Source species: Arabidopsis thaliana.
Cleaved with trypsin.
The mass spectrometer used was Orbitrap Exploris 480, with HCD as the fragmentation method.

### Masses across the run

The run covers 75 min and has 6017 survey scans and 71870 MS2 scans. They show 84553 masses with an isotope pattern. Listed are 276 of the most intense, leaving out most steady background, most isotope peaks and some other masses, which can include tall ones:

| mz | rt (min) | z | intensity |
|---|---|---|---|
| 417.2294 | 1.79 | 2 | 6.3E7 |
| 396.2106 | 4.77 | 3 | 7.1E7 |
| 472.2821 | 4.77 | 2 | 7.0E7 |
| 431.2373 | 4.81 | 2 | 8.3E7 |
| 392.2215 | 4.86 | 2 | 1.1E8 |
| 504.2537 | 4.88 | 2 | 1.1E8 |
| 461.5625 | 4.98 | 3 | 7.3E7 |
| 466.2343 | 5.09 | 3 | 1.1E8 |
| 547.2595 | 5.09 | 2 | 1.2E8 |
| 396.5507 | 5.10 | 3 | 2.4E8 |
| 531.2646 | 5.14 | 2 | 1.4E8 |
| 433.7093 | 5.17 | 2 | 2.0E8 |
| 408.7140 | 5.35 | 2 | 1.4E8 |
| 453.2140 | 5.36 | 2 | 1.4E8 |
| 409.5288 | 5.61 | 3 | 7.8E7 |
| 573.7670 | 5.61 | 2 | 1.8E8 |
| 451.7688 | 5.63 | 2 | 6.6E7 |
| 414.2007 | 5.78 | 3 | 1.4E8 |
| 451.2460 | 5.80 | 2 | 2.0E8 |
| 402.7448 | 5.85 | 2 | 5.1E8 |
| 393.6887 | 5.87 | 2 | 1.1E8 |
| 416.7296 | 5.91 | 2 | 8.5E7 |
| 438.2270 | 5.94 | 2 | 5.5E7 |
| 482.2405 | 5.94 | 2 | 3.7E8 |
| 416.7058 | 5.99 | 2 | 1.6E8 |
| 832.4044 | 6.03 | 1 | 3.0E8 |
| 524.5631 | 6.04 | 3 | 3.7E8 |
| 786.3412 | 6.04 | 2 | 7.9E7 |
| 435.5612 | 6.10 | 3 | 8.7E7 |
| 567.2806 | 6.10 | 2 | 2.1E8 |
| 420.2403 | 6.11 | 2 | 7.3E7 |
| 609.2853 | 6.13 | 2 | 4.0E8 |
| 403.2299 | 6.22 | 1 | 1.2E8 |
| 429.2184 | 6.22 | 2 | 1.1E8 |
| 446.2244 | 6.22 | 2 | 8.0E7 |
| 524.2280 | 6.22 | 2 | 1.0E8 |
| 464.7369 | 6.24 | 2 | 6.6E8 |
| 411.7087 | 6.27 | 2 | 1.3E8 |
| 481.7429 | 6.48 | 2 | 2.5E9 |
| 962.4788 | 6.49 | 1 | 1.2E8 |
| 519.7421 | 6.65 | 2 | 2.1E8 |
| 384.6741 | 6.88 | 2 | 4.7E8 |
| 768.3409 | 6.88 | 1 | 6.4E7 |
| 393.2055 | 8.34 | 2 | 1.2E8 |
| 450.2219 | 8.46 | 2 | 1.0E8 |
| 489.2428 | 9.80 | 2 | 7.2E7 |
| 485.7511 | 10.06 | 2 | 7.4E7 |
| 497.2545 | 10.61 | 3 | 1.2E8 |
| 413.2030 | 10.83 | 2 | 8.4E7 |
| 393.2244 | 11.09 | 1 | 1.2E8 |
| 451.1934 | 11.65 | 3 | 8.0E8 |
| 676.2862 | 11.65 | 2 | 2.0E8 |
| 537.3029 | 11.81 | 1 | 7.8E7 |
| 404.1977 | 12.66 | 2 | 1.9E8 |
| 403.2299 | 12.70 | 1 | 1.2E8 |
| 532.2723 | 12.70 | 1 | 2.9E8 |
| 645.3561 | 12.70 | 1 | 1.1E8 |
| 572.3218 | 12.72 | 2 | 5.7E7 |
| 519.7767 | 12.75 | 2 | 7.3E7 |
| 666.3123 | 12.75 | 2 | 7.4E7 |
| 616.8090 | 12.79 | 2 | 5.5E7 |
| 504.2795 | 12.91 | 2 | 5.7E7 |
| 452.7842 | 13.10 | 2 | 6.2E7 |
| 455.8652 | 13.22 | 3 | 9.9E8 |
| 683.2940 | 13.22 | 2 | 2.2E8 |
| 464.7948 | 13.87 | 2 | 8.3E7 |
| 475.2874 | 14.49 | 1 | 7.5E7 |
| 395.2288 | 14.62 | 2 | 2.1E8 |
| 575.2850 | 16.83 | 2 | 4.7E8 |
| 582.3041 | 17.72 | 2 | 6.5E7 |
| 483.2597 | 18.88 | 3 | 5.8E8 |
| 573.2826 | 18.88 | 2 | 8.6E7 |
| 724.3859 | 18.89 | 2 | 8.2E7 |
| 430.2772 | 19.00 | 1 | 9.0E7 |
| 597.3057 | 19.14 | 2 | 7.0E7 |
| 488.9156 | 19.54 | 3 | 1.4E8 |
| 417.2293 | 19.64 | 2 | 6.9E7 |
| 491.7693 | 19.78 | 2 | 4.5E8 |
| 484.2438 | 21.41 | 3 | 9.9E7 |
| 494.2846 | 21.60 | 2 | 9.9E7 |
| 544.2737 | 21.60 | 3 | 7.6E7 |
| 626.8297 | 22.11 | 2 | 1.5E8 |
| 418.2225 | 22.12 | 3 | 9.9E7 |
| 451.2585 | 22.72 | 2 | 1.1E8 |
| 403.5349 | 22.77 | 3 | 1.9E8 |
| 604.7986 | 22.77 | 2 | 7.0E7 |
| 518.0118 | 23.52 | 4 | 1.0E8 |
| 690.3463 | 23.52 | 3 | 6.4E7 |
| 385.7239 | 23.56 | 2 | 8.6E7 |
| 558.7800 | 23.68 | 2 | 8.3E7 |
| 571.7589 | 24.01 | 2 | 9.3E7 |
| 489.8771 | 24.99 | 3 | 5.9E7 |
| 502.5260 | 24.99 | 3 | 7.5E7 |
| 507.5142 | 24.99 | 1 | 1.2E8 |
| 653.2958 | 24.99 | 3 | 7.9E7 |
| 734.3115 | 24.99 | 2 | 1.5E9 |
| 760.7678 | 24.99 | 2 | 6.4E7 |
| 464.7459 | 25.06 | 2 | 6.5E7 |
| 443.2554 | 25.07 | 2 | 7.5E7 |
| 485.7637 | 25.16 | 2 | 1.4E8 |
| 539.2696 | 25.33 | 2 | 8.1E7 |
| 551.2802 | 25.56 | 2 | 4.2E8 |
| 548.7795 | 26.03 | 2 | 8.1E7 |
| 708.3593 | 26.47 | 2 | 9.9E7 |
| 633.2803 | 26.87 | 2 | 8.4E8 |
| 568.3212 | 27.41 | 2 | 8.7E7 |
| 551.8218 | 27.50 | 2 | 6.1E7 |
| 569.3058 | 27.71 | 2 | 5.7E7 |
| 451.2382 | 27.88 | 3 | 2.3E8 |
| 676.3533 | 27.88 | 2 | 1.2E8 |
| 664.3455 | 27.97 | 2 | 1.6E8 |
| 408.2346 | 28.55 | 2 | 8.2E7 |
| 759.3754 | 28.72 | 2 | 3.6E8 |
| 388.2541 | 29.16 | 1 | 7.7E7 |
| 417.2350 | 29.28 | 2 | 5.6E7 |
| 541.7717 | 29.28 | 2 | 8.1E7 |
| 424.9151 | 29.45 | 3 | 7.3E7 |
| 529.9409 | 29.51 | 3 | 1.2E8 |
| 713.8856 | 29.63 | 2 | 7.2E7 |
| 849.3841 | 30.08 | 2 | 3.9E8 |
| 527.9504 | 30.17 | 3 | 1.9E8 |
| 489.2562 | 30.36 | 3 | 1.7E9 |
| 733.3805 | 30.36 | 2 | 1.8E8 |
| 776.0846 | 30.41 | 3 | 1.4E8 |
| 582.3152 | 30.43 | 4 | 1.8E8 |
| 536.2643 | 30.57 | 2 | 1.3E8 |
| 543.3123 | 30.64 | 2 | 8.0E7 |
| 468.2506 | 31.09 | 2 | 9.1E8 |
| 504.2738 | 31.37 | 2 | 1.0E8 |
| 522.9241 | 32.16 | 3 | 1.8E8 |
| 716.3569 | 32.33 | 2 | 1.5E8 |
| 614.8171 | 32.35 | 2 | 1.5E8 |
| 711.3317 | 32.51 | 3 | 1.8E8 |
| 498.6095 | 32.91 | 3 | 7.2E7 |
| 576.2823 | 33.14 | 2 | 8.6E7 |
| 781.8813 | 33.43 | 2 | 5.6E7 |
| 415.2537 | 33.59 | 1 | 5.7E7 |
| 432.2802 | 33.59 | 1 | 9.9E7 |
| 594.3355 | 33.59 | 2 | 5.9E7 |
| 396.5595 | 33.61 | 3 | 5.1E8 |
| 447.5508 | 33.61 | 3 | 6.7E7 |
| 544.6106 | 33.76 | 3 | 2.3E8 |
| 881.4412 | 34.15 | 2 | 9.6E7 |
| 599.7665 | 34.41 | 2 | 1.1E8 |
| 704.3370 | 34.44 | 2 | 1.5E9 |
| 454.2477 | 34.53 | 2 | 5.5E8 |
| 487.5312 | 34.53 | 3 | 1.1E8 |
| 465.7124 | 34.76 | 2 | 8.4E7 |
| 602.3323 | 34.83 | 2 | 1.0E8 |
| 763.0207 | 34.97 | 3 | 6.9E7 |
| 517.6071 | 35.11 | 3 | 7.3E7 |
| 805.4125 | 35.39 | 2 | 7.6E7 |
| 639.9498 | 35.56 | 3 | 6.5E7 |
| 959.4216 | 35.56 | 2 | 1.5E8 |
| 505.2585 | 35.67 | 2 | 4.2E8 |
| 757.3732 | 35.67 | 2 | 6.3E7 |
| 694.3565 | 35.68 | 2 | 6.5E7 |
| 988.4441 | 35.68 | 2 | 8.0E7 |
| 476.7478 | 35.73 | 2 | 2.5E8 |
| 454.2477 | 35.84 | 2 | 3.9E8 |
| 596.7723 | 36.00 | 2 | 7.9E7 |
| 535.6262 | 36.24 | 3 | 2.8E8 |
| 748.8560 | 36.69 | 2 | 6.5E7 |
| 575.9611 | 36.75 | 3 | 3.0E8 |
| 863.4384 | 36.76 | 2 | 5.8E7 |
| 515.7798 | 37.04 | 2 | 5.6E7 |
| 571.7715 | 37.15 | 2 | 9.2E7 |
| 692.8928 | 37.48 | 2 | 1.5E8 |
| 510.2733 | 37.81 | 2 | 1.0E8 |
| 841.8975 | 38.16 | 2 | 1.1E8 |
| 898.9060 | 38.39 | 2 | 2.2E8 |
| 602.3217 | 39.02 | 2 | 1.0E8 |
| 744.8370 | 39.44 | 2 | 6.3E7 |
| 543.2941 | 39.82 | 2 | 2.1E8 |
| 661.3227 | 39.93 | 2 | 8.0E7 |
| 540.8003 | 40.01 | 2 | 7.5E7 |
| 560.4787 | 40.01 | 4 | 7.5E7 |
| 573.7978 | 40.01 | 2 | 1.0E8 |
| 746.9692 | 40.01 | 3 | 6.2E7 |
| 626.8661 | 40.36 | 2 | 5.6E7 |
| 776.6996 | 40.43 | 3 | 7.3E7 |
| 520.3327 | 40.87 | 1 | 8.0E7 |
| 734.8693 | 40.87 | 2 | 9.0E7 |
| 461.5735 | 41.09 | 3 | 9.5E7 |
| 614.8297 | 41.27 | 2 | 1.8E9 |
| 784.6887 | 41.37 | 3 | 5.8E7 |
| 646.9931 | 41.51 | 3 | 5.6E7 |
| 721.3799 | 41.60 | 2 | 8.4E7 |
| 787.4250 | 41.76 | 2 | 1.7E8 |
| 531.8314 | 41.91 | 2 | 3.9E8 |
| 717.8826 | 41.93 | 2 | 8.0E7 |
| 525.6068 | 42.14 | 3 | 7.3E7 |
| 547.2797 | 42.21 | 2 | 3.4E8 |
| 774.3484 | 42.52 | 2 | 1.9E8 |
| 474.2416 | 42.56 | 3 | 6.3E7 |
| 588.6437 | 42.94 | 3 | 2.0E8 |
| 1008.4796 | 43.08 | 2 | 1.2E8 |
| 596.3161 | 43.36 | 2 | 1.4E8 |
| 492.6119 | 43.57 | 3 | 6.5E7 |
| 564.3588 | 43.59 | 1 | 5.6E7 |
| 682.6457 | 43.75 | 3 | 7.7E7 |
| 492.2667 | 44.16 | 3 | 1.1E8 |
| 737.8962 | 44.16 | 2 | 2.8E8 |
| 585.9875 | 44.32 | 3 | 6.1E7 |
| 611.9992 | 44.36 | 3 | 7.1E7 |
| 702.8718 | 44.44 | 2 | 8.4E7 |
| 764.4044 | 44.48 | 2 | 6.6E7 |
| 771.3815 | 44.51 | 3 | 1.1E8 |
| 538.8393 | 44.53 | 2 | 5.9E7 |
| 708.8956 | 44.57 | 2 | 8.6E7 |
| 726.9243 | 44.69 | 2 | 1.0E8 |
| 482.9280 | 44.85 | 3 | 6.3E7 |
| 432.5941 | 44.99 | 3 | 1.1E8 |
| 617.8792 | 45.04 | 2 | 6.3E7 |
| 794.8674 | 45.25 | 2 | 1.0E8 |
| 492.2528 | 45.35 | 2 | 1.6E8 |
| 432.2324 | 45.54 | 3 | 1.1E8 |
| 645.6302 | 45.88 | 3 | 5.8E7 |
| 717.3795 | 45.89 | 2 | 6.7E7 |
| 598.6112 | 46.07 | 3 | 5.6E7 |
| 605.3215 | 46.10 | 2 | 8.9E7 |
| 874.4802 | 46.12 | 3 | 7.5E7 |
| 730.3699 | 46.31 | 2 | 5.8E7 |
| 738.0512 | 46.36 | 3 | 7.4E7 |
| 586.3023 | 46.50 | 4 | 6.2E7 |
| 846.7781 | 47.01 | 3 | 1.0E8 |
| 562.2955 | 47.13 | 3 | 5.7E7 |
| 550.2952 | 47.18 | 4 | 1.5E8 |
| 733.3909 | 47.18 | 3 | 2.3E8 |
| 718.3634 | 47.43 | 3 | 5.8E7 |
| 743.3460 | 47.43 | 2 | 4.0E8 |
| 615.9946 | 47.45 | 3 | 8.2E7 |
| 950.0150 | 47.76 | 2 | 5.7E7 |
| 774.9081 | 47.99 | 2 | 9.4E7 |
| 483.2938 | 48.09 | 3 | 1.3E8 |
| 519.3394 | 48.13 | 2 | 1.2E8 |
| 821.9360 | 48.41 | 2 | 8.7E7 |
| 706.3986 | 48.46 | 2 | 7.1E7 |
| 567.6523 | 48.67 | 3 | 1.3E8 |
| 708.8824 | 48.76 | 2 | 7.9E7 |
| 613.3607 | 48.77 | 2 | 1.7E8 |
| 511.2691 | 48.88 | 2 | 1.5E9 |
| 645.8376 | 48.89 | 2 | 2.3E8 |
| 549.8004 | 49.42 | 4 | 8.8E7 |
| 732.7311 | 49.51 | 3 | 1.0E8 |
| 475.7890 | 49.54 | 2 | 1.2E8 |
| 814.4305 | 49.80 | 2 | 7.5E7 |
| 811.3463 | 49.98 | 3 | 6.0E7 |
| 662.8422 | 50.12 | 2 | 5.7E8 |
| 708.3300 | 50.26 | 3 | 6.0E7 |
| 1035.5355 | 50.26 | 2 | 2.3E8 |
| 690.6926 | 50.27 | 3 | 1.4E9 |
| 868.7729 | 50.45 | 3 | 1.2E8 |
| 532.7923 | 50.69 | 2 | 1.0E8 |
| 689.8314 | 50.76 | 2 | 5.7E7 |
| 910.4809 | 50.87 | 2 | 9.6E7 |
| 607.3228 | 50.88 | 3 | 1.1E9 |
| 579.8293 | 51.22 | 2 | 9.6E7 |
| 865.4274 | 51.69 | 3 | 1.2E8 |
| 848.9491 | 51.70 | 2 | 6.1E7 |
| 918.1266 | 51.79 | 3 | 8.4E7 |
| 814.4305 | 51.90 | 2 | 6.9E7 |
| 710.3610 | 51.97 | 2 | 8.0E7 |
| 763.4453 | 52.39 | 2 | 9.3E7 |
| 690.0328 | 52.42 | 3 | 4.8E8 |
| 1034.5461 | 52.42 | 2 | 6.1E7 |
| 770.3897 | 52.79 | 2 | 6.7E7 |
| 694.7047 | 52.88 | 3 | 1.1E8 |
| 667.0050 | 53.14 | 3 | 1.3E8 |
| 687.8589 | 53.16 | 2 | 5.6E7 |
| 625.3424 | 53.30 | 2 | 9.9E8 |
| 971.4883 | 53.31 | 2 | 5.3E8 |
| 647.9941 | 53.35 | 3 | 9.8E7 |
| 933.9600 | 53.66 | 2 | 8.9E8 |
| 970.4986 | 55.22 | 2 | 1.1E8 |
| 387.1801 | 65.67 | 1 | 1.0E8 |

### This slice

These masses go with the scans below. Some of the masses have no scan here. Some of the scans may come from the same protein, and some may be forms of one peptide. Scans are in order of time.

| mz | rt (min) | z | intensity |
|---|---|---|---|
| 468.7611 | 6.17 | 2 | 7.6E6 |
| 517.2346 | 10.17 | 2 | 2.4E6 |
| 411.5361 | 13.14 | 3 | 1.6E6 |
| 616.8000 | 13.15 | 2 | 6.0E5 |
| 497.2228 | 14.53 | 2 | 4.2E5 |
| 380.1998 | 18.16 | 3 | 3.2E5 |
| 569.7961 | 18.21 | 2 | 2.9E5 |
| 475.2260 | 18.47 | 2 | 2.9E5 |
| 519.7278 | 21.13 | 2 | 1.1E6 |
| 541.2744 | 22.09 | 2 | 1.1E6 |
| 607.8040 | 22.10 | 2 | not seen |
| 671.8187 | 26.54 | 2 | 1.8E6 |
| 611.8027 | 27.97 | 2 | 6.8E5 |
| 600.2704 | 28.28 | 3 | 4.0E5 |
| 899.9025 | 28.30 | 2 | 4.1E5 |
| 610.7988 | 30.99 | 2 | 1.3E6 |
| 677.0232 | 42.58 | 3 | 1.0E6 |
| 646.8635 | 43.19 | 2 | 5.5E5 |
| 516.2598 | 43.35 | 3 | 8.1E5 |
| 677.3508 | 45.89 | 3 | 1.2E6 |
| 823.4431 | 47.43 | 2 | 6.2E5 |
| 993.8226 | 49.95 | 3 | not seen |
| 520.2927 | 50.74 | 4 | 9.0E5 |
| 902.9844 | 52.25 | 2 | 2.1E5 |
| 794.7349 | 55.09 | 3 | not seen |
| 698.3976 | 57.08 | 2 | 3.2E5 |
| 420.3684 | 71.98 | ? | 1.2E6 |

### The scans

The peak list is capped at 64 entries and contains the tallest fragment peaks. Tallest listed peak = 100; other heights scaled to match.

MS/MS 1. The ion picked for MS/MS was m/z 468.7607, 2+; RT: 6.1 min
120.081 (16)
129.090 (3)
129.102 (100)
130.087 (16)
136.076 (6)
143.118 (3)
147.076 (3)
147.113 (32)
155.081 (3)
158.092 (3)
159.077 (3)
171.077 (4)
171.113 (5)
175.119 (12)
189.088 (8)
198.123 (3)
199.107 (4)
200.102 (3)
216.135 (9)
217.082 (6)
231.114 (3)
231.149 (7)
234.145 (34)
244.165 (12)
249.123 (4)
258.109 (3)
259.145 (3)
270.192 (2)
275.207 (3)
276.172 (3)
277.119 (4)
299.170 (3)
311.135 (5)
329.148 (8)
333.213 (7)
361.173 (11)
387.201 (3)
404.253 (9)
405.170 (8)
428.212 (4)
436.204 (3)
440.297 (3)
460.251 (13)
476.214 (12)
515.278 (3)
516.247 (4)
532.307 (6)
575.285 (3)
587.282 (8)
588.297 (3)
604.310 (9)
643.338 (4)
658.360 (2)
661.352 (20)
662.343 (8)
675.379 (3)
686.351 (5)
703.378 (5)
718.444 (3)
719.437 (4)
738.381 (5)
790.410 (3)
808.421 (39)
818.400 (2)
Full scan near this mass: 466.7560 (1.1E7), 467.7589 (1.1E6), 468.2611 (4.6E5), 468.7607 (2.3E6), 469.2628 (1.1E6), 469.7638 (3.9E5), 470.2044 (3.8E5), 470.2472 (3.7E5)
Assignments:
ion	m/z
y1 +K	147.113
y2 +S	234.145
y3 +V	333.213
y4 +A	404.253
y5 +Q	532.307
y6 +E	661.352
y7 +F	808.421
b2 +KF	276.172
b5 +EQA	604.310
b6 +V	703.378
b7 +S	790.410
y1-H2O	129.102
y1-NH3	130.087
y2-H2O	216.135
y5-NH3	515.278
y6-H2O	643.338
b2-NH3	259.145
b3-H2O	387.201
b4-NH3	516.247
b5-NH3	587.282
b6-NH3	686.351
a6	675.379
precursor-NH3++	460.251
internal AV-CO	143.118
internal AV	171.113
internal QA	200.102
internal FE-CO	249.123
internal EQ	258.109
internal FE	277.119
internal QAV	299.170
internal EQA-H2O	311.135
internal EQA	329.148
internal EQAV	428.212
internal FEQA	476.214
immonium F	120.081
Call: KFEQAVSK, probability 99%
Source protein: Probable pectin methylesterase CGR2 (CGR2, Q9M2Y6)

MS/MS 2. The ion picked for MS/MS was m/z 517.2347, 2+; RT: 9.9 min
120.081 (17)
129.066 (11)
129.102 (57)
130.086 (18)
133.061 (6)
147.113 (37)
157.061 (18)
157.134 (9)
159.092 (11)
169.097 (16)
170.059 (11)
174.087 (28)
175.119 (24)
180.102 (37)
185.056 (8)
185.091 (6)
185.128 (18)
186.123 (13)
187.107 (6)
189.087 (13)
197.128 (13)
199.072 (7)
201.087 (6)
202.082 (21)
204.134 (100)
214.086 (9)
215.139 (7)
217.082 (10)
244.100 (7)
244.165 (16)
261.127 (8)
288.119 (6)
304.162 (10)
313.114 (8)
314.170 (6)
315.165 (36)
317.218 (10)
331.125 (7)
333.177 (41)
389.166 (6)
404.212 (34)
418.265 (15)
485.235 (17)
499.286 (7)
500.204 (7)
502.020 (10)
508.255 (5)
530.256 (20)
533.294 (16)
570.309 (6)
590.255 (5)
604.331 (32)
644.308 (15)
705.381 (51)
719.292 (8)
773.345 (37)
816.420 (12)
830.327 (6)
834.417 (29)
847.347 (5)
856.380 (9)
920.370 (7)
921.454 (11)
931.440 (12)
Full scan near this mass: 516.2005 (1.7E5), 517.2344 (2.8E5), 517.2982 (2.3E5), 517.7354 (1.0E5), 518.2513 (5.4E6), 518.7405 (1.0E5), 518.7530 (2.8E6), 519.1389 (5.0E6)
Assignments:
ion	m/z
y1 +R	175.119
y2 +E	304.162
y4 +PE	530.256
y5 +N	644.308
y6 +E	773.345
y7 +M[Oxidation]	920.370
b2 +LM[Oxidation]	261.127
y7-CH4SO	856.380
b2-CH4SO	197.128
precursor-CH4SO++	485.235
Call: LM[Oxidation]ENPEER, probability 90%
Source protein: hypothetical protein (AXX17_At1g61270, A0A178W1I8)

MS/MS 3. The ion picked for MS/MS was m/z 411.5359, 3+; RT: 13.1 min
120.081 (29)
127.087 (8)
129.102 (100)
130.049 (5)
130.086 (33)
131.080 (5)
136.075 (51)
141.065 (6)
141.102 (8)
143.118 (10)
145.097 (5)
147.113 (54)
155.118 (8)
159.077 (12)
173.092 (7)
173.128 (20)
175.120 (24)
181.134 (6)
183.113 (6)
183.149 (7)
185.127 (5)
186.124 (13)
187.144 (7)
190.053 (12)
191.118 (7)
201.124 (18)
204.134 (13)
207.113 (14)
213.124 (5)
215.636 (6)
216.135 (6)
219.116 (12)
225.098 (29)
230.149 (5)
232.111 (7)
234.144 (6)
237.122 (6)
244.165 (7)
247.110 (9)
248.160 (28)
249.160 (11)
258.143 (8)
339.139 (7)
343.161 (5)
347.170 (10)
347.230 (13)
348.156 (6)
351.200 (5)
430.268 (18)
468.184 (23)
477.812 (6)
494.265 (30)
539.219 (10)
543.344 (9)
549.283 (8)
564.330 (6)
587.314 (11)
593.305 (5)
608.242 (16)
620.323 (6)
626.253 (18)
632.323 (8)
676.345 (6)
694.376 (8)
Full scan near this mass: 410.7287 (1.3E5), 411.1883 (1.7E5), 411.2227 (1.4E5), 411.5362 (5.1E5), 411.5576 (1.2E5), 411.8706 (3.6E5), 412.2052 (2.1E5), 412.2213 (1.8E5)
Assignments:
ion	m/z
y1 +K	147.113
y2 +T	248.160
y3 +V	347.230
y4 +M[Oxidation]	494.265
y6 +SI	694.376
b2 +SH	225.098
b4 +GG	339.139
b5 +E	468.184
b6 +A	539.219
b7 +S	626.253
y1-H2O	129.102
y1-NH3	130.086
y2-H2O	230.149
y4-CH4SO	430.268
b7-H2O	608.242
internal SIM[Oxidation]	348.156
Call: SHGGEASIM[Oxidation]VTK, probability 99%
Source protein: Mannose-1-phosphate guanylyltransferase 1 (CYT1, O22287)

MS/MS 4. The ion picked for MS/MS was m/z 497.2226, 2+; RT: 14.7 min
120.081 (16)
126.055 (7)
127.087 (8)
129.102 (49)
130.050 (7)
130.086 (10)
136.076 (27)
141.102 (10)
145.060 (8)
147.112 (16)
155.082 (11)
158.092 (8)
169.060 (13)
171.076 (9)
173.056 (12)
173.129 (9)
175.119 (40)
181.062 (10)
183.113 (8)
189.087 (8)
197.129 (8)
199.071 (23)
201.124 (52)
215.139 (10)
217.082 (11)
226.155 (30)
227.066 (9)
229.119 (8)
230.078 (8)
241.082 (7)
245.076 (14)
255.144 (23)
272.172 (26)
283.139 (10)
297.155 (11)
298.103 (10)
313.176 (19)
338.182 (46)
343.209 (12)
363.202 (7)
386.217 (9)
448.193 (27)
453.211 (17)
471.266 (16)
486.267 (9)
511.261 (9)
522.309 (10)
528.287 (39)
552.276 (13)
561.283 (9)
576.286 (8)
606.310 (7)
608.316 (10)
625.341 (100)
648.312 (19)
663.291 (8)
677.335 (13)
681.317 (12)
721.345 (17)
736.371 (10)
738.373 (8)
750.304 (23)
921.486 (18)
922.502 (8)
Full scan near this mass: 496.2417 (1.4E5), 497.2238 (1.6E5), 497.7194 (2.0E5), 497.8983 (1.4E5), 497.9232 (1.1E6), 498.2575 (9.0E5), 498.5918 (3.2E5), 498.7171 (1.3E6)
Assignments:
ion	m/z
y1 +R	175.119
y2 +P	272.172
y3 +N	386.217
y4 +W[Trp->Kynurenin]	576.286
y5 +T	677.335
b2 +DG	173.056
b3 +G	230.078
y1-NH3	158.092
y2-NH3	255.144
a2	145.060
Call: DGGSTW[Trp->Kynurenin]NPR, probability 40% or anything else, probability 60%
Source protein: Photosystem II stability/assembly factor HCF136, chloroplastic (HCF136, O82660), if the peptide is right

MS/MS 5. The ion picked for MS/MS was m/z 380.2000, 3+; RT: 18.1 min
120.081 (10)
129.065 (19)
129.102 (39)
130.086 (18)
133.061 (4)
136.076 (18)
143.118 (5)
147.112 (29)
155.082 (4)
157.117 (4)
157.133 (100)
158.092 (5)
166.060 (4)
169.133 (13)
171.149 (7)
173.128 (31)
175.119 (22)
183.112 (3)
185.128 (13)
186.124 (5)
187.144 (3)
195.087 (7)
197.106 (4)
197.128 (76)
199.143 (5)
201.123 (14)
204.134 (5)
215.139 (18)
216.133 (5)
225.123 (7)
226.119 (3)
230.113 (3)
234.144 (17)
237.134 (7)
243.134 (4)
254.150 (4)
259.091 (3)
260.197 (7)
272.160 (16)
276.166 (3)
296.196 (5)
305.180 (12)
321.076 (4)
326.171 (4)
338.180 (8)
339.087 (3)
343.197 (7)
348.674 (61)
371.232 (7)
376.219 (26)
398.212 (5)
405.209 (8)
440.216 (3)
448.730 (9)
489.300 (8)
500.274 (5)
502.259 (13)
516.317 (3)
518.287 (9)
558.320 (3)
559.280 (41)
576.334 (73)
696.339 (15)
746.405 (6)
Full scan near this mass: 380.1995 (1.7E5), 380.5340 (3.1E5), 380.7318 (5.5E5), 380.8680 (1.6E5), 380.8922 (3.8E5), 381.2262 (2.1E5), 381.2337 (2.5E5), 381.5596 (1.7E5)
Assignments:
ion	m/z
y1 +R	175.119
y3 +TE	405.209
y4 +P	502.259
y5 +G	559.280
y6 +H	696.339
y6++	348.674
y7++ +V	398.212
y8++ +T	448.730
b2 +EI	243.134
y1-NH3	158.092
y8-NH3++	440.216
b2-H2O	225.123
b3-H2O	326.171
a2	215.139
internal TVH	338.180
Call: EITVHGPTER, probability 99%
Source protein: 4-hydroxy-tetrahydrodipicolinate reductase 1, chloroplastic (DAPB1, O80574)
Another precursor seems to contribute: AISIAASK (2+, m/z 380.73): y1 147.112, b2 185.128, y2 234.144, b3 272.160, y3 305.180, y4 376.219, y5 489.300, y6 576.334

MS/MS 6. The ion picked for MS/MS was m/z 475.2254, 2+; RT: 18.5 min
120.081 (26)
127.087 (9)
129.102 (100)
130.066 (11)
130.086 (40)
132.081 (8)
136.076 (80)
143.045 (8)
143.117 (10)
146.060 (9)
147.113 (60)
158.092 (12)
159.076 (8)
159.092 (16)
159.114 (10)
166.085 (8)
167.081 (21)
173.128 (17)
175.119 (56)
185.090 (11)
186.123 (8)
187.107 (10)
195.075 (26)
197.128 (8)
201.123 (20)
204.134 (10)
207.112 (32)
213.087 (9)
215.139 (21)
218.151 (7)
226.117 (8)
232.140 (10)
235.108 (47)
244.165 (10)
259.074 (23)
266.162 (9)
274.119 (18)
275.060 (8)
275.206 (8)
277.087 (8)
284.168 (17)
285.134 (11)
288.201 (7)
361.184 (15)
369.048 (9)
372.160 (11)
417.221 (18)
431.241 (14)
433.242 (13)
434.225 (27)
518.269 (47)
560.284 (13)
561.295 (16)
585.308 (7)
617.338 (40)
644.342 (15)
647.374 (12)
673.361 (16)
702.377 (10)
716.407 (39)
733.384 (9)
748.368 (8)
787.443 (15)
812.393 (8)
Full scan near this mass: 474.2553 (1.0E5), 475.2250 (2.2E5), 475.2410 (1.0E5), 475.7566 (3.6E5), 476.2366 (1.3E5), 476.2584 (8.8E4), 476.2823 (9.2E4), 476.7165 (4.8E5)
Assignments:
ion	m/z
y1 +K	147.113
y2 +H	284.168
y3 +F	431.241
y4 +E	560.284
y5 +L	673.361
b2 +EM[Oxidation]	277.087
y1-H2O	129.102
y1-NH3	130.086
y2-H2O	266.162
b2-CH4SO	213.087
b2-H2O	259.074
b3-H2O	372.160
immonium F	120.081
Call: EM[Oxidation]LEFHK, probability 90% or EM[Oxidation]IEFHK, probability 10%
Source protein: Mannose-1-phosphate guanylyltransferase 1 (CYT1, O22287) (or a close relative)

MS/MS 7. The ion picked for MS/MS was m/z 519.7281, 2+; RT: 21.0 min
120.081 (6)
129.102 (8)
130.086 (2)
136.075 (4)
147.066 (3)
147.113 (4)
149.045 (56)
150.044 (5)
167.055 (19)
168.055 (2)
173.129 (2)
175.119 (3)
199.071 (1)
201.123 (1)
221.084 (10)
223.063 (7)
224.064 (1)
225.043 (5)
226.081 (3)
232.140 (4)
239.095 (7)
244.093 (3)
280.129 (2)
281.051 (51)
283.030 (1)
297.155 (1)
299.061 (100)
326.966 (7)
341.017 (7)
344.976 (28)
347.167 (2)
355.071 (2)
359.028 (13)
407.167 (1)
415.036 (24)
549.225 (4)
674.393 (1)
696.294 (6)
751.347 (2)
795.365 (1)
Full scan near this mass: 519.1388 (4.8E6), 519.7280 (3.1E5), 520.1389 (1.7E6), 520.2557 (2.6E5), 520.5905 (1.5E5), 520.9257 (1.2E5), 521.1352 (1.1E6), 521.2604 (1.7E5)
Assignments:
ion	m/z
y1 +R	175.119
y2 +G	232.140
y3 +D	347.167
y5 +SD	549.225
y6 +F	696.294
y7 +V	795.365
b2 +EN	244.093
b2-H2O	226.081
immonium F	120.081
Call: ENVFSDDGR, probability 90%
Source protein: Dihomomethionine N-hydroxylase (CYP79F1, Q949U1)

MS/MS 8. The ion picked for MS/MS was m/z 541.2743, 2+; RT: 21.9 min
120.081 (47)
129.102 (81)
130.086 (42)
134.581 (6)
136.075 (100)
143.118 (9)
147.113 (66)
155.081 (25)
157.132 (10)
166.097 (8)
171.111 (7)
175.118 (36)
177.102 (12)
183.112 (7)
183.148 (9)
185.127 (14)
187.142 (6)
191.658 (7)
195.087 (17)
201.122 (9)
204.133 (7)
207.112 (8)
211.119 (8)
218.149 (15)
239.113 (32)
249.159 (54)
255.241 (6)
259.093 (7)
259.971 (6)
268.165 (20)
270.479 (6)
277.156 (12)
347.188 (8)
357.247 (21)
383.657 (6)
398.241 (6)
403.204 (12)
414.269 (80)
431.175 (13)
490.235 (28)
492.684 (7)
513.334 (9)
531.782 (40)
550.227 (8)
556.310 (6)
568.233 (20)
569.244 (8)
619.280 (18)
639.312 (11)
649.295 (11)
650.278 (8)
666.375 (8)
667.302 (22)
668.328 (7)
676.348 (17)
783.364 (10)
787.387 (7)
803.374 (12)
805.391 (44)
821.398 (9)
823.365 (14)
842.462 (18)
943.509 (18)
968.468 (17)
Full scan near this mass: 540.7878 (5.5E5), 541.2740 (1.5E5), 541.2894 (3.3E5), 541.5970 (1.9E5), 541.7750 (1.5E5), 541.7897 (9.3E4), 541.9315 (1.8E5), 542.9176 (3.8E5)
Assignments:
ion	m/z
y1 +K	147.113
y2 +A	218.149
y3 +E	347.188
y6 +TVE	676.348
y7 +E	805.391
y7++	403.204
y8 +Y	968.468
b2 +LY	277.156
y1-H2O	129.102
y1-NH3	130.086
y2-NH3	201.122
y7-H2O	787.387
a2	249.159
immonium Y	136.075
Call: LYETVEEAK, probability 99%
Source protein: 4-hydroxy-tetrahydrodipicolinate reductase 1, chloroplastic (DAPB1, O80574)
Another precursor seems to contribute: HTEAEVPGLK (2+, m/z 540.79): b2 239.113, y4 414.269, b5 568.233, b6 667.302, y8 842.462, y9 943.509

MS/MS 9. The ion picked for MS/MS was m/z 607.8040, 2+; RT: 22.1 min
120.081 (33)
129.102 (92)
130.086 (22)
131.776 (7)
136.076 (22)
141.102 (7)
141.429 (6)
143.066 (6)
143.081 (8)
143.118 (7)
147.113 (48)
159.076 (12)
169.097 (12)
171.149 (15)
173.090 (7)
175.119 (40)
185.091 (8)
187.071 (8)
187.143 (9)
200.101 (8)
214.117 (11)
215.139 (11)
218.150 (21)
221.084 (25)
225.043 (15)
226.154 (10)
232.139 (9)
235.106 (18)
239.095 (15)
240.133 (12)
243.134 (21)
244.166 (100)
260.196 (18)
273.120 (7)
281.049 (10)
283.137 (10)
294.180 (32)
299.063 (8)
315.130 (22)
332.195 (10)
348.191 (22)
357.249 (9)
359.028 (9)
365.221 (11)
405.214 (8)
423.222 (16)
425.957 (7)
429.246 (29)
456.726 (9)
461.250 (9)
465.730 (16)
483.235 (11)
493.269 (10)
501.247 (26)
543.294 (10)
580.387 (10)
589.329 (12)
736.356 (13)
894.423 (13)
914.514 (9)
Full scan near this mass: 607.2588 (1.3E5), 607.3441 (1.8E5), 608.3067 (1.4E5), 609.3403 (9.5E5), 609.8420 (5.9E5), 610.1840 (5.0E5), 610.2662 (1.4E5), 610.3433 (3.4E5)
Assignments: no assignments
Call: unidentified

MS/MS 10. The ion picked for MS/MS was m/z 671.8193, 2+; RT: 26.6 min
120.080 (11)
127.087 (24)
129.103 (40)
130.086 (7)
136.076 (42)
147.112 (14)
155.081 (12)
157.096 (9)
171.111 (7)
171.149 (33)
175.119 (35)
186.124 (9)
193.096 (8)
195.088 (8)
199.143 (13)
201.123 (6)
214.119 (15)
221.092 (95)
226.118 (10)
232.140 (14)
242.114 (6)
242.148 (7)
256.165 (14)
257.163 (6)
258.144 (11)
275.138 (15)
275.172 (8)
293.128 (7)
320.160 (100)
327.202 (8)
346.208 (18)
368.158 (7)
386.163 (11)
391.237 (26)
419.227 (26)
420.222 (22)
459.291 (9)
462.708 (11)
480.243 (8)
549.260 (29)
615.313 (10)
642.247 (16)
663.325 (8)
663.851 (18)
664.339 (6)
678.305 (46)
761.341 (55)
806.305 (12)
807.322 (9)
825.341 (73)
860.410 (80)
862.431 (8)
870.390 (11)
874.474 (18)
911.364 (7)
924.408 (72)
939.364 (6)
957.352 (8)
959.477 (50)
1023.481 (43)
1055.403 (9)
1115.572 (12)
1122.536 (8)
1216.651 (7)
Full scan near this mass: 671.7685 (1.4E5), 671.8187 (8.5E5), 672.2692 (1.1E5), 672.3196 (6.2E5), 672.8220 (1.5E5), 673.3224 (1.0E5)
Assignments:
ion	m/z
y1 +R	175.119
y2 +G	232.140
y4 +ST	420.222
y5 +E	549.260
y6 +E	678.305
y7 +M[Oxidation]	825.341
y8 +V	924.408
y8++	462.708
y9 +V	1023.481
y10 +V	1122.536
b2 +YG	221.092
b3 +V	320.160
b4 +V	419.227
y7-CH4SO	761.341
y7-H2O	807.322
y8-CH4SO	860.410
y9-CH4SO	959.477
y11-CH4SO	1115.572
a2	193.096
a4	391.237
internal GV-CO	129.103
internal GV	157.096
internal VV-CO	171.149
internal VV	199.143
internal GVV	256.165
immonium Y	136.076
Call: YGVVVM[Oxidation]EESTGR, probability 99%
Source protein: Mannose-1-phosphate guanylyltransferase 1 (CYT1, O22287)

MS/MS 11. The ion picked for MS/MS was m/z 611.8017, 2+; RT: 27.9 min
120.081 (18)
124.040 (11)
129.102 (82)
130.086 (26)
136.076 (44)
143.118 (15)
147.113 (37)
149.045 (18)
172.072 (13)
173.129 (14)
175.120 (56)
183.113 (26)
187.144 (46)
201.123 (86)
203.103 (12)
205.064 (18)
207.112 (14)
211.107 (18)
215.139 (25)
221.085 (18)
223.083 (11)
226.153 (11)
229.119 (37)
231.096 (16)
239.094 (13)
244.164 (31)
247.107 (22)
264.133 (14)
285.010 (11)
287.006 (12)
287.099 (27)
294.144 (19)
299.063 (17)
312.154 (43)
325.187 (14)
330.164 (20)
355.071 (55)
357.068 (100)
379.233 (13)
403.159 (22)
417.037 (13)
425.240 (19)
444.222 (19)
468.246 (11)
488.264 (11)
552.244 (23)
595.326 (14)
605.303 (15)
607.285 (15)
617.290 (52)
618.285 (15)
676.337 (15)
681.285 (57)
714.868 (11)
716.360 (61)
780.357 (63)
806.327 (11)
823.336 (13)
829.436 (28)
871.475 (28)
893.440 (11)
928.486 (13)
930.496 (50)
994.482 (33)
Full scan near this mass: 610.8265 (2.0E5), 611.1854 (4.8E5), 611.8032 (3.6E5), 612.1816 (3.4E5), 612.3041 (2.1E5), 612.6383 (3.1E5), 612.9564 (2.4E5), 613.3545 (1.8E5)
Assignments:
ion	m/z
y1 +R	175.120
y4 +TEM[Oxidation]	552.244
y5 +E	681.285
y6 +V	780.357
y7 +L	893.440
y8 +T	994.482
b2 +EV	229.119
b3 +T	330.164
y5-CH4SO	617.290
y6-CH4SO	716.360
y7-CH4SO	829.436
b2-H2O	211.107
b3-H2O	312.154
b4-H2O	425.240
a2	201.123
Call: EVTLVETEM[Oxidation]R, probability 99%
Source protein: Dihomomethionine N-hydroxylase (CYP79F1, Q949U1) (or a close relative)

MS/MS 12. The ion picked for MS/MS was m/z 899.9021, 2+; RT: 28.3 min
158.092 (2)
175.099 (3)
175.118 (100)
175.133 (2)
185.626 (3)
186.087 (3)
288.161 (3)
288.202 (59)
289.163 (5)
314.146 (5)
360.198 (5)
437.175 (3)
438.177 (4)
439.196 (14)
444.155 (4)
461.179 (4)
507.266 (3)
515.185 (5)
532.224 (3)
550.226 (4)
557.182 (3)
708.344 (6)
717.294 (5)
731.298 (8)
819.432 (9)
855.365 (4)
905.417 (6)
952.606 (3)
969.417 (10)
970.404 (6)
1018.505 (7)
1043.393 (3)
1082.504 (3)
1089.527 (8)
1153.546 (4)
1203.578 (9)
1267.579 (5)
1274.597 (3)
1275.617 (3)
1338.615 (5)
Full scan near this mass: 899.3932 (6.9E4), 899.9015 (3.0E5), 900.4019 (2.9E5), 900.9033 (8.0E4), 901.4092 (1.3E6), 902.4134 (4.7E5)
Assignments:
ion	m/z
y1 +R	175.118
y2 +N	289.163
y3 +A	360.198
y4 +F	507.266
y6 +SN	708.344
y7 +M[Oxidation]	855.365
y8 +N	969.417
y9 +L	1082.504
y10 +A	1153.546
y11 +N	1267.579
y12 +A	1338.615
b2 +AN	186.087
b3 +Q	314.146
b4 +M[Oxidation]	461.179
b5 +A	532.224
b7 +NA	717.294
y8-CH4SO	905.417
y9-CH4SO	1018.505
y11-CH4SO	1203.578
b4-NH3	444.155
b5-NH3	515.185
a2	158.092
Call: ANQM[Oxidation]ANALNM[Oxidation]SNFANR, probability 99%
Source protein: Syntaxin-51 (SYP51, Q9SA23)

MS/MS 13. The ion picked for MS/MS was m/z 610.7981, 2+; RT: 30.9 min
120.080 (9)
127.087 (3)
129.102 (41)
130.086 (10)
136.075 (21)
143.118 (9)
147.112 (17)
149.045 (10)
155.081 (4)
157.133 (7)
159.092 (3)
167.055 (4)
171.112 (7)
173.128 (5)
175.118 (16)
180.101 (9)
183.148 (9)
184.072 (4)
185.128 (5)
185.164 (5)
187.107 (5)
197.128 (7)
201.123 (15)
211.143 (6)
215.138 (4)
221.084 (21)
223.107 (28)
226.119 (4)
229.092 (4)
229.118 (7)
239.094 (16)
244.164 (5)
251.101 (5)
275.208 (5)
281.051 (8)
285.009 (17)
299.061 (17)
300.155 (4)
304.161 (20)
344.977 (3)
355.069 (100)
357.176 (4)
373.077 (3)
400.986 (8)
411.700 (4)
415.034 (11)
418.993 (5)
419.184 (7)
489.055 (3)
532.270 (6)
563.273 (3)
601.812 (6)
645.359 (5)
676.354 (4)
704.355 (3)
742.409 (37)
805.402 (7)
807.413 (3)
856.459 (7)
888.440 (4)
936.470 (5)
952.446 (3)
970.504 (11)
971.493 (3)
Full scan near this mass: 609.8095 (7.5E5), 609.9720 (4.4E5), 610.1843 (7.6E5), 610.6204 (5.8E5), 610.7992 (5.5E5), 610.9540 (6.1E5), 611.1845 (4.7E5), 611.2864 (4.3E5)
Assignments:
ion	m/z
y1 +R	175.118
y2 +E	304.161
y3 +D	419.184
y4 +I	532.270
y5 +I	645.359
y6 +P	742.409
y7 +N	856.459
y8 +N	970.504
b2 +SY	251.101
a2	223.107
immonium Y	136.075
Call: SYNNPIIDER, probability 99%
Source protein: Dihomomethionine N-hydroxylase (CYP79F1, Q949U1) (or a close relative)

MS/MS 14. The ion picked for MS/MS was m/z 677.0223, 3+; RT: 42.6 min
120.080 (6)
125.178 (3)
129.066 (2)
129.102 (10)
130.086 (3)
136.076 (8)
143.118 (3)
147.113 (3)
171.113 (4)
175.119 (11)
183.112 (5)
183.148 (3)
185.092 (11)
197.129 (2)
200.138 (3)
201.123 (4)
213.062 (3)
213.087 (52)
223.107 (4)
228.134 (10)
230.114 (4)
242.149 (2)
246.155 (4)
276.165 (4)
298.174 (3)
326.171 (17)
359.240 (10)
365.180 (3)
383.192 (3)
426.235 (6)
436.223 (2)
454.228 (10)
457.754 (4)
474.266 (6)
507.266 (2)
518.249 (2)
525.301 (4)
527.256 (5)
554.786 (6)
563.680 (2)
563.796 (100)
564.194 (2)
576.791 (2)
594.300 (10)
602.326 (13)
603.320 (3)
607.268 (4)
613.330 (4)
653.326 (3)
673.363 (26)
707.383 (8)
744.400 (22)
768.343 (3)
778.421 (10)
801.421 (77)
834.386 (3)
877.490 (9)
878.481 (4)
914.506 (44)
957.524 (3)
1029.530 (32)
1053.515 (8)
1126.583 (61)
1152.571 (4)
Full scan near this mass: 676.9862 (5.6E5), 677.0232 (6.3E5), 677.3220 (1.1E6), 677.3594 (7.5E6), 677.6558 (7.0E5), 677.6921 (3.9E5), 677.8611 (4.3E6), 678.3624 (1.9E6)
Assignments:
ion	m/z
y1 +R	175.119
y4 +YQQ	594.300
y5 +L	707.383
y6 +A	778.421
y7 +V	877.490
b10	1053.515
b10++	527.256
b11 +V	1152.571
b11++	576.791
b6-H2O++	326.171
b9-NH3++	454.228
b10-H2O++	518.249
b13-NH3++	653.326
immonium Y	136.076
Call: NGNNLRPASEVVALYQQR, probability 90%
Source protein: Probable glucan endo-1,3-beta-glucosidase BG3 (BG3, F4J270)
Another precursor seems to contribute: AGVPDLGAAQDLAR (2+, m/z 677.36): b2 129.066, b3 228.134, y2 246.155, y3 359.240, y4 474.266, y5 602.326, y6 673.363, y7 744.400, y8 801.421, y9 914.506, y10 1029.530, y11 1126.583

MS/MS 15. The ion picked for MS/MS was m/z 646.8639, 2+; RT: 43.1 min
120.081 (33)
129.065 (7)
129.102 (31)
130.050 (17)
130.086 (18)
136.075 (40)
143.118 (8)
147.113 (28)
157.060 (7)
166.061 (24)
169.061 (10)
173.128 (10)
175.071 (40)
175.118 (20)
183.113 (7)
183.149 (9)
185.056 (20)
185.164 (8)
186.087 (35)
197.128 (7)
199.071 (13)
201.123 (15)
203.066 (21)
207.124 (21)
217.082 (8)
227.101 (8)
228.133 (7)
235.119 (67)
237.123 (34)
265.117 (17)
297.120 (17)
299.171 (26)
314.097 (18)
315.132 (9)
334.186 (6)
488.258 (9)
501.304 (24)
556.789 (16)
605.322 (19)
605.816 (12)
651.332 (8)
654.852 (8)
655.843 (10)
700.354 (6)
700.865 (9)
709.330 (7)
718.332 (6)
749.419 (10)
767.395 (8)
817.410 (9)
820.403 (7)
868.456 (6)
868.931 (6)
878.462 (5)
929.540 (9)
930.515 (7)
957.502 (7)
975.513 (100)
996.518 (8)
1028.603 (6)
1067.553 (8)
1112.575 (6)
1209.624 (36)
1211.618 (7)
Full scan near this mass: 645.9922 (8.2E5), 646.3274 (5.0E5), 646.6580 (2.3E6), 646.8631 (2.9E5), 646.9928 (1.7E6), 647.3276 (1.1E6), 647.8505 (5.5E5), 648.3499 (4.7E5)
Assignments:
ion	m/z
y1 +K	147.113
y8	929.540
y9 +V	1028.603
b2 +TY	265.117
y1-H2O	129.102
y1-NH3	130.086
a2	237.123
immonium Y	136.075
Call: TYVNNLIQTVK, probability 90%
Source protein: Probable glucan endo-1,3-beta-glucosidase BG3 (BG3, F4J270)

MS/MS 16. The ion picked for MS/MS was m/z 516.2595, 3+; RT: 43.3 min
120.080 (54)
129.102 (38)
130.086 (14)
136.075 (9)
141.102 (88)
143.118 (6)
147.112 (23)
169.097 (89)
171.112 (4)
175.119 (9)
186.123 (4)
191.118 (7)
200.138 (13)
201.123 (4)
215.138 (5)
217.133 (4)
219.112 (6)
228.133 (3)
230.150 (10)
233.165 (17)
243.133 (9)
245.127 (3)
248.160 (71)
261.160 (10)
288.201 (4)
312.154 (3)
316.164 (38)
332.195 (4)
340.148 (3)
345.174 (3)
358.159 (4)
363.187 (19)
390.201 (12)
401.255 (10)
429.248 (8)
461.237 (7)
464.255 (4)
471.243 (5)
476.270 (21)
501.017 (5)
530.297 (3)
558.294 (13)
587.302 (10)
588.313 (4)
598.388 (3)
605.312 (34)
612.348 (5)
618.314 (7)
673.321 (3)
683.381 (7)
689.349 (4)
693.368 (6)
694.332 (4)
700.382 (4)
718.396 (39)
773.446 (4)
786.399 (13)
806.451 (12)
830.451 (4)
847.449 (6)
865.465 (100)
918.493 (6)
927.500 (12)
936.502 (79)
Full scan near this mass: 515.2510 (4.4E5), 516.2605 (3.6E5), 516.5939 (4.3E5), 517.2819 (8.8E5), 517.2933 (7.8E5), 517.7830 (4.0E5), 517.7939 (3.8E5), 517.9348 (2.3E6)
Assignments:
ion	m/z
y1 +K	147.112
y6	612.348
y7 +A	683.381
y8 +F	830.451
y9 +P	927.500
y9++	464.255
y1-NH3	130.086
a2	129.102
immonium F	120.080
Call: VGDGGSFPFAGALHSK, probability 90%
Source protein: Probable pectin methylesterase CGR2 (CGR2, Q9M2Y6)

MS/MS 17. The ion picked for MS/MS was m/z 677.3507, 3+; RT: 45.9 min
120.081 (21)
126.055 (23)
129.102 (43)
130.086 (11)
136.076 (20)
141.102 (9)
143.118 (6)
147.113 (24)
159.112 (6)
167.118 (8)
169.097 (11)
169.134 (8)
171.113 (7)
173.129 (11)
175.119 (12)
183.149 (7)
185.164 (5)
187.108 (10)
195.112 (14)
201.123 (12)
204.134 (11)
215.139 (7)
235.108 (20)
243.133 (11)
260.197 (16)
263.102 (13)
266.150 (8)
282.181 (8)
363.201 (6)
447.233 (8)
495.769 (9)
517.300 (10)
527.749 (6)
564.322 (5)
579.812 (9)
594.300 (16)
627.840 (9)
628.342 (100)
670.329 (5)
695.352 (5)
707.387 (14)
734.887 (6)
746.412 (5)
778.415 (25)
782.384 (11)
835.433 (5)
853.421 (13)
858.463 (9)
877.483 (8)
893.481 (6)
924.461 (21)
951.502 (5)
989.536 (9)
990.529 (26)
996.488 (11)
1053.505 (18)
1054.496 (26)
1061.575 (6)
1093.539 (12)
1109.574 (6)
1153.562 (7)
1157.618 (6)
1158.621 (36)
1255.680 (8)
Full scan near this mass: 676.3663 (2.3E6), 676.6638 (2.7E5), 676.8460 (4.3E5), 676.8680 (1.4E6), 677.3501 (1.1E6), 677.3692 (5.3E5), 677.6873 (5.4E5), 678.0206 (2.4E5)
Compared with scan 14, this peptide measures about 0.99 Da heavier. The peaks in common include scan 14's y1, y4, y5, y6 and y7. Shifted by that mass, divided by the ion's charge: that scan's b10 to 1054.496, b10++ to 527.749, b11 to 1153.562.
Assignments:
ion	m/z
y1 +R	175.119
y4 +YQQ	594.300
y5 +L	707.387
y6 +A	778.415
y7 +V	877.483
b6	670.329
b10	1054.496
b10++	527.749
b11 +V	1153.562
immonium Y	136.076
Call: N[Deamidated]GNNLRPASEVVALYQQR, probability 75% or NGN[Deamidated]NLRPASEVVALYQQR, probability 10% or anything else, probability 15%
Source protein: Probable glucan endo-1,3-beta-glucosidase BG3 (BG3, F4J270)

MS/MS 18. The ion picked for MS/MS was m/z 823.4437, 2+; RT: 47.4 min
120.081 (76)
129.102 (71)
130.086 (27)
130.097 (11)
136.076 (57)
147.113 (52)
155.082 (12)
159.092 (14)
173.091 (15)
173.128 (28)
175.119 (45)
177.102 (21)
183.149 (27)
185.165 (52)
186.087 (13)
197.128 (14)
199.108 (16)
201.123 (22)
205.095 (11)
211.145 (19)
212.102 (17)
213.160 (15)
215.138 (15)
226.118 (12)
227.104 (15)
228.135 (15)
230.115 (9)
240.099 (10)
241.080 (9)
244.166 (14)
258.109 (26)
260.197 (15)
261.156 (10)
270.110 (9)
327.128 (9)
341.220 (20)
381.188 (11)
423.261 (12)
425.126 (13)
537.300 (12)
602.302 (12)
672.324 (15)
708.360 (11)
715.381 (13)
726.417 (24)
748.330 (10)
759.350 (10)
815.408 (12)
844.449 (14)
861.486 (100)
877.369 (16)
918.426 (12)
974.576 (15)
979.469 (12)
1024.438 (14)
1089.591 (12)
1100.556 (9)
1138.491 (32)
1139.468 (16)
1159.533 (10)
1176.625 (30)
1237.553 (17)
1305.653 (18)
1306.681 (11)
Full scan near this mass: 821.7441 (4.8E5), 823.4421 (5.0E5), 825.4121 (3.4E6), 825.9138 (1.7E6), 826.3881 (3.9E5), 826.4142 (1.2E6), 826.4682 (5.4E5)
Assignments:
ion	m/z
y1 +K	147.113
y2 +L	260.197
y3 +Y	423.261
y4 +N	537.300
y7 +PNL	861.486
y8 +I	974.576
y9 +D	1089.591
y10 +S	1176.625
y11 +E	1305.653
b2 +LV	213.160
b3 +Q	341.220
b6 +ESD	672.324
y1-H2O	129.102
y1-NH3	130.086
y7-NH3	844.449
y12-H2O++	708.360
b9-NH3	979.469
a2	185.165
internal PNLNYL	715.381
immonium Y	136.076
Call: LVQESDIPNLNYLK, probability 99%
Source protein: Dihomomethionine N-hydroxylase (CYP79F1, Q949U1)

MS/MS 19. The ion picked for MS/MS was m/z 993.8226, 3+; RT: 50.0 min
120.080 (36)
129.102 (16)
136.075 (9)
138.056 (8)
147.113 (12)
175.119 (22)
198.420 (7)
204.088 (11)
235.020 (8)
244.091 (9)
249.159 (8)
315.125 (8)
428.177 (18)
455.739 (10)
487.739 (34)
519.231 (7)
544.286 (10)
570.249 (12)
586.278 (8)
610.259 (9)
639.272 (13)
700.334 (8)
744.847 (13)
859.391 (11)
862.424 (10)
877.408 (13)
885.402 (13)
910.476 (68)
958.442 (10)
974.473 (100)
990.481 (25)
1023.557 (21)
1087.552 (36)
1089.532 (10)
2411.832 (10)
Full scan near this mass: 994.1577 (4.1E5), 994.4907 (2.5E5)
Assignments:
ion	m/z
y1 +R	175.119
y7	877.408
y8 +P	974.473
y8++	487.739
y9++ +L	544.286
b8	862.424
b9 +Q	990.481
b10 +P	1087.552
y8-CH4SO	910.476
y8-CH4SO++	455.739
y9-CH4SO	1023.557
a2	249.159
internal NE	244.091
internal QPSD	428.177
internal PSDQAA	570.249
immonium F	120.080
immonium Y	136.075
Call: YISVGNEVQPSDQAASFVLPAM[Oxidation]QNIER, probability 90%
Source protein: Probable glucan endo-1,3-beta-glucosidase BG3 (BG3, F4J270)

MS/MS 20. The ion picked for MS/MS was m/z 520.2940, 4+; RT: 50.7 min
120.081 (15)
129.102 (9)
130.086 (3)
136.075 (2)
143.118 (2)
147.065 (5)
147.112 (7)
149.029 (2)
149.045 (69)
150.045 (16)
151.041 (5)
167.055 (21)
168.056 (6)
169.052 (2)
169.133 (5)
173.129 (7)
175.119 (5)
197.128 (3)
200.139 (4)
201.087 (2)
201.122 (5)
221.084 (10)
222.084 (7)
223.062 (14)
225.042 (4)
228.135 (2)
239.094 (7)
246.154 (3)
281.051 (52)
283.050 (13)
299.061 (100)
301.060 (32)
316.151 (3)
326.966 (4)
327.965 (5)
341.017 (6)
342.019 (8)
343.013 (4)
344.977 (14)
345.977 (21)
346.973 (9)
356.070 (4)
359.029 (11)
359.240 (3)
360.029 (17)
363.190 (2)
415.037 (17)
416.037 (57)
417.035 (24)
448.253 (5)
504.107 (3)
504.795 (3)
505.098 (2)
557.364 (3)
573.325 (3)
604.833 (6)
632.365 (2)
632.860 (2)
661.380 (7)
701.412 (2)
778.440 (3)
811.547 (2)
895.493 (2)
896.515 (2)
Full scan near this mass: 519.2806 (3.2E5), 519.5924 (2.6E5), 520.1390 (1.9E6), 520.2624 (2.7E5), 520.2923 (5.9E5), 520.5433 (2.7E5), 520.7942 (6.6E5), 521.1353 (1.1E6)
Assignments:
ion	m/z
y1 +K	147.112
y3 +SE	363.190
y5 +PI	573.325
y6 +K	701.412
y8 +HG	895.493
y8++	448.253
y9++ +I	504.795
y11++ +AE	604.833
y12++ +L	661.380
b3 +LDS	316.151
y1-H2O	129.102
y1-NH3	130.086
a2	201.122
Call: LDSLQSLLAEIHGKPISEK, probability 90%
Source protein: Syntaxin-51 (SYP51, Q9SA23)

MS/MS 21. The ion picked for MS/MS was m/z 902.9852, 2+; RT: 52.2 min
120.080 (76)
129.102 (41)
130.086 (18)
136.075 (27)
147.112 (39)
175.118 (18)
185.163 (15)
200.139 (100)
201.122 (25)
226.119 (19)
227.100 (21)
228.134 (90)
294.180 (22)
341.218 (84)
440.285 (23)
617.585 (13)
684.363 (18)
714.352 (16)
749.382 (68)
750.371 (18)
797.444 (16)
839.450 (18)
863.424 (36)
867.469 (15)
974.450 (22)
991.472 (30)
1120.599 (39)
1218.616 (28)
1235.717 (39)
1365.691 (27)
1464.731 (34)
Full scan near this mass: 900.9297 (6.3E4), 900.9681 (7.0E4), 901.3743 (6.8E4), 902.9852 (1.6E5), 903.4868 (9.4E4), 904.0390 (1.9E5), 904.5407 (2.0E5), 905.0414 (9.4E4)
Assignments:
ion	m/z
y1 +K	147.112
y2 +F	294.180
y6	749.382
y7 +N	863.424
y8 +Q	991.472
y10 +NL	1218.616
y11 +F	1365.691
y12 +V	1464.731
b2 +NL	228.134
b3 +I	341.218
b4 +V	440.285
y1-H2O	129.102
y1-NH3	130.086
y8-NH3	974.450
b6-NH3	684.363
b7-NH3	797.444
a2	200.139
internal PQ	226.119
immonium F	120.080
Call: NLIVFNLQNPQTEFK, probability 99%
Source protein: Protein RAE1 (RAE1, Q38942)

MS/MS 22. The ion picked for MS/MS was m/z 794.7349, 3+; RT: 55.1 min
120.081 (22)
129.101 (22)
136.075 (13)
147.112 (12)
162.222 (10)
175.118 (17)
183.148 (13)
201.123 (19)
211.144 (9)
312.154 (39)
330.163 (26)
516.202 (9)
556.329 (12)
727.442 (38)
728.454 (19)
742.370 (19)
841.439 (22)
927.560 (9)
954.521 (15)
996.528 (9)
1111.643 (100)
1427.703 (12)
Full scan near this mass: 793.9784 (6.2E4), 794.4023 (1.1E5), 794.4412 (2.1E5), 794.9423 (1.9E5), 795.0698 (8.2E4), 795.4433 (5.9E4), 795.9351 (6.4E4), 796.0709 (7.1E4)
Assignments: no assignments
Call: unassigned

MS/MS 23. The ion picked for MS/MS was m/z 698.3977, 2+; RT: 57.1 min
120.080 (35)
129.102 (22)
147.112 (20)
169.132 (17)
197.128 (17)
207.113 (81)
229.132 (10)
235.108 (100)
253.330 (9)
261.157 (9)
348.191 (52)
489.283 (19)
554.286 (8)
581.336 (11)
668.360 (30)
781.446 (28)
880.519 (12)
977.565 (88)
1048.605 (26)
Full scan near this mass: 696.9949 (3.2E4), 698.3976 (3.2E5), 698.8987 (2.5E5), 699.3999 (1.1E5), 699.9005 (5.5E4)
Assignments:
ion	m/z
y1 +K	147.112
y5	581.336
y6 +S	668.360
y7 +I	781.446
y8 +V	880.519
y9 +P	977.565
y9++	489.283
y10 +A	1048.605
b2 +SF	235.108
b3 +I	348.191
y1-H2O	129.102
a2	207.113
internal PV-CO	169.132
internal PV	197.128
immonium F	120.080
Call: SFIAPVISFLSSK, probability 99%
Source protein: Probable glucan endo-1,3-beta-glucosidase BG3 (BG3, F4J270)

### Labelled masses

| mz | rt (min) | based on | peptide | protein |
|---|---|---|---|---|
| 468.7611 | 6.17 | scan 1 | KFEQAVSK | CGR2 |
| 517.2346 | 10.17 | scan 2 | LM[Oxidation]ENPEER | hypothetical protein (A0A178W1I8) |
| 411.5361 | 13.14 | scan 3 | SHGGEASIM[Oxidation]VTK | CYT1 |
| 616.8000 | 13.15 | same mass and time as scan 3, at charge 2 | SHGGEASIM[Oxidation]VTK | CYT1 |
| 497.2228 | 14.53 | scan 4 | DGGSTW[Trp->Kynurenin]NPR (only a guess) | HCF136, if the peptide is right |
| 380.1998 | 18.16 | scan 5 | EITVHGPTER | DAPB1 |
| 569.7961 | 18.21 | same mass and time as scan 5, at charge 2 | EITVHGPTER | DAPB1 |
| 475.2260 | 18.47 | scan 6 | EM[Oxidation]LEFHK | CYT1 (or a close relative) |
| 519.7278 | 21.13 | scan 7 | ENVFSDDGR | CYP79F1 |
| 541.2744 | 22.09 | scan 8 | LYETVEEAK | DAPB1 |
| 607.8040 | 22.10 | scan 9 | unknown | - |
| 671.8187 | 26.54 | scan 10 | YGVVVM[Oxidation]EESTGR | CYT1 |
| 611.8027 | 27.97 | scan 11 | EVTLVETEM[Oxidation]R | CYP79F1 (or a close relative) |
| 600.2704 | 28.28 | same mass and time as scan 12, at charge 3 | ANQM[Oxidation]ANALNM[Oxidation]SNFANR | SYP51 |
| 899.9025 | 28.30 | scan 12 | ANQM[Oxidation]ANALNM[Oxidation]SNFANR | SYP51 |
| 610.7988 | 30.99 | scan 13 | SYNNPIIDER | CYP79F1 (or a close relative) |
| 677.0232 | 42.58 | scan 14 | NGNNLRPASEVVALYQQR | BG3 |
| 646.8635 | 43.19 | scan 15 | TYVNNLIQTVK | BG3 |
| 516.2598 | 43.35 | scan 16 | VGDGGSFPFAGALHSK | CGR2 |
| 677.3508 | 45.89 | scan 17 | N[Deamidated]GNNLRPASEVVALYQQR (site uncertain) | BG3 |
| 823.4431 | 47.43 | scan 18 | LVQESDIPNLNYLK | CYP79F1 |
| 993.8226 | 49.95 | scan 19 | YISVGNEVQPSDQAASFVLPAM[Oxidation]QNIER | BG3 |
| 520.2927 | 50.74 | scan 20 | LDSLQSLLAEIHGKPISEK | SYP51 |
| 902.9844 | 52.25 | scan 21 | NLIVFNLQNPQTEFK | RAE1 |
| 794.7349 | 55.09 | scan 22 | unknown | - |
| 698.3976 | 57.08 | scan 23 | SFIAPVISFLSSK | BG3 |
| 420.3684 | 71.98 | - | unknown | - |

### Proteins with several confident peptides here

- Scans 1 and 16: 2 peptides of Probable pectin methylesterase CGR2 (CGR2, Q9M2Y6). These scans cover residues 12-27 and 238-245 of its 261 residues.
- Scans 3, 6 and 10: 3 peptides of Mannose-1-phosphate guanylyltransferase 1 (CYT1, O22287). These scans cover residues 120-138 and 145-156 of its 361 residues. 1 of the peptides could also come from a close relative.
- Scans 5 and 8: 2 peptides of 4-hydroxy-tetrahydrodipicolinate reductase 1, chloroplastic (DAPB1, O80574). These scans cover residues 120-129 and 180-188 of its 347 residues.
- Scans 7, 11, 13 and 18: 4 peptides of Dihomomethionine N-hydroxylase (CYP79F1, Q949U1). These scans cover residues 212-220, 273-282, 368-381 and 453-462 of its 538 residues. 2 of the peptides could also come from a close relative.
- Scans 12 and 20: 2 peptides of Syntaxin-51 (SYP51, Q9SA23). These scans cover residues 57-75 and 91-106 of its 232 residues.
- Scans 14, 15, 17, 19 and 23: 4 peptides of Probable glucan endo-1,3-beta-glucosidase BG3 (BG3, F4J270). These scans cover residues 42-59, 121-147, 181-193 and 282-292 of its 341 residues.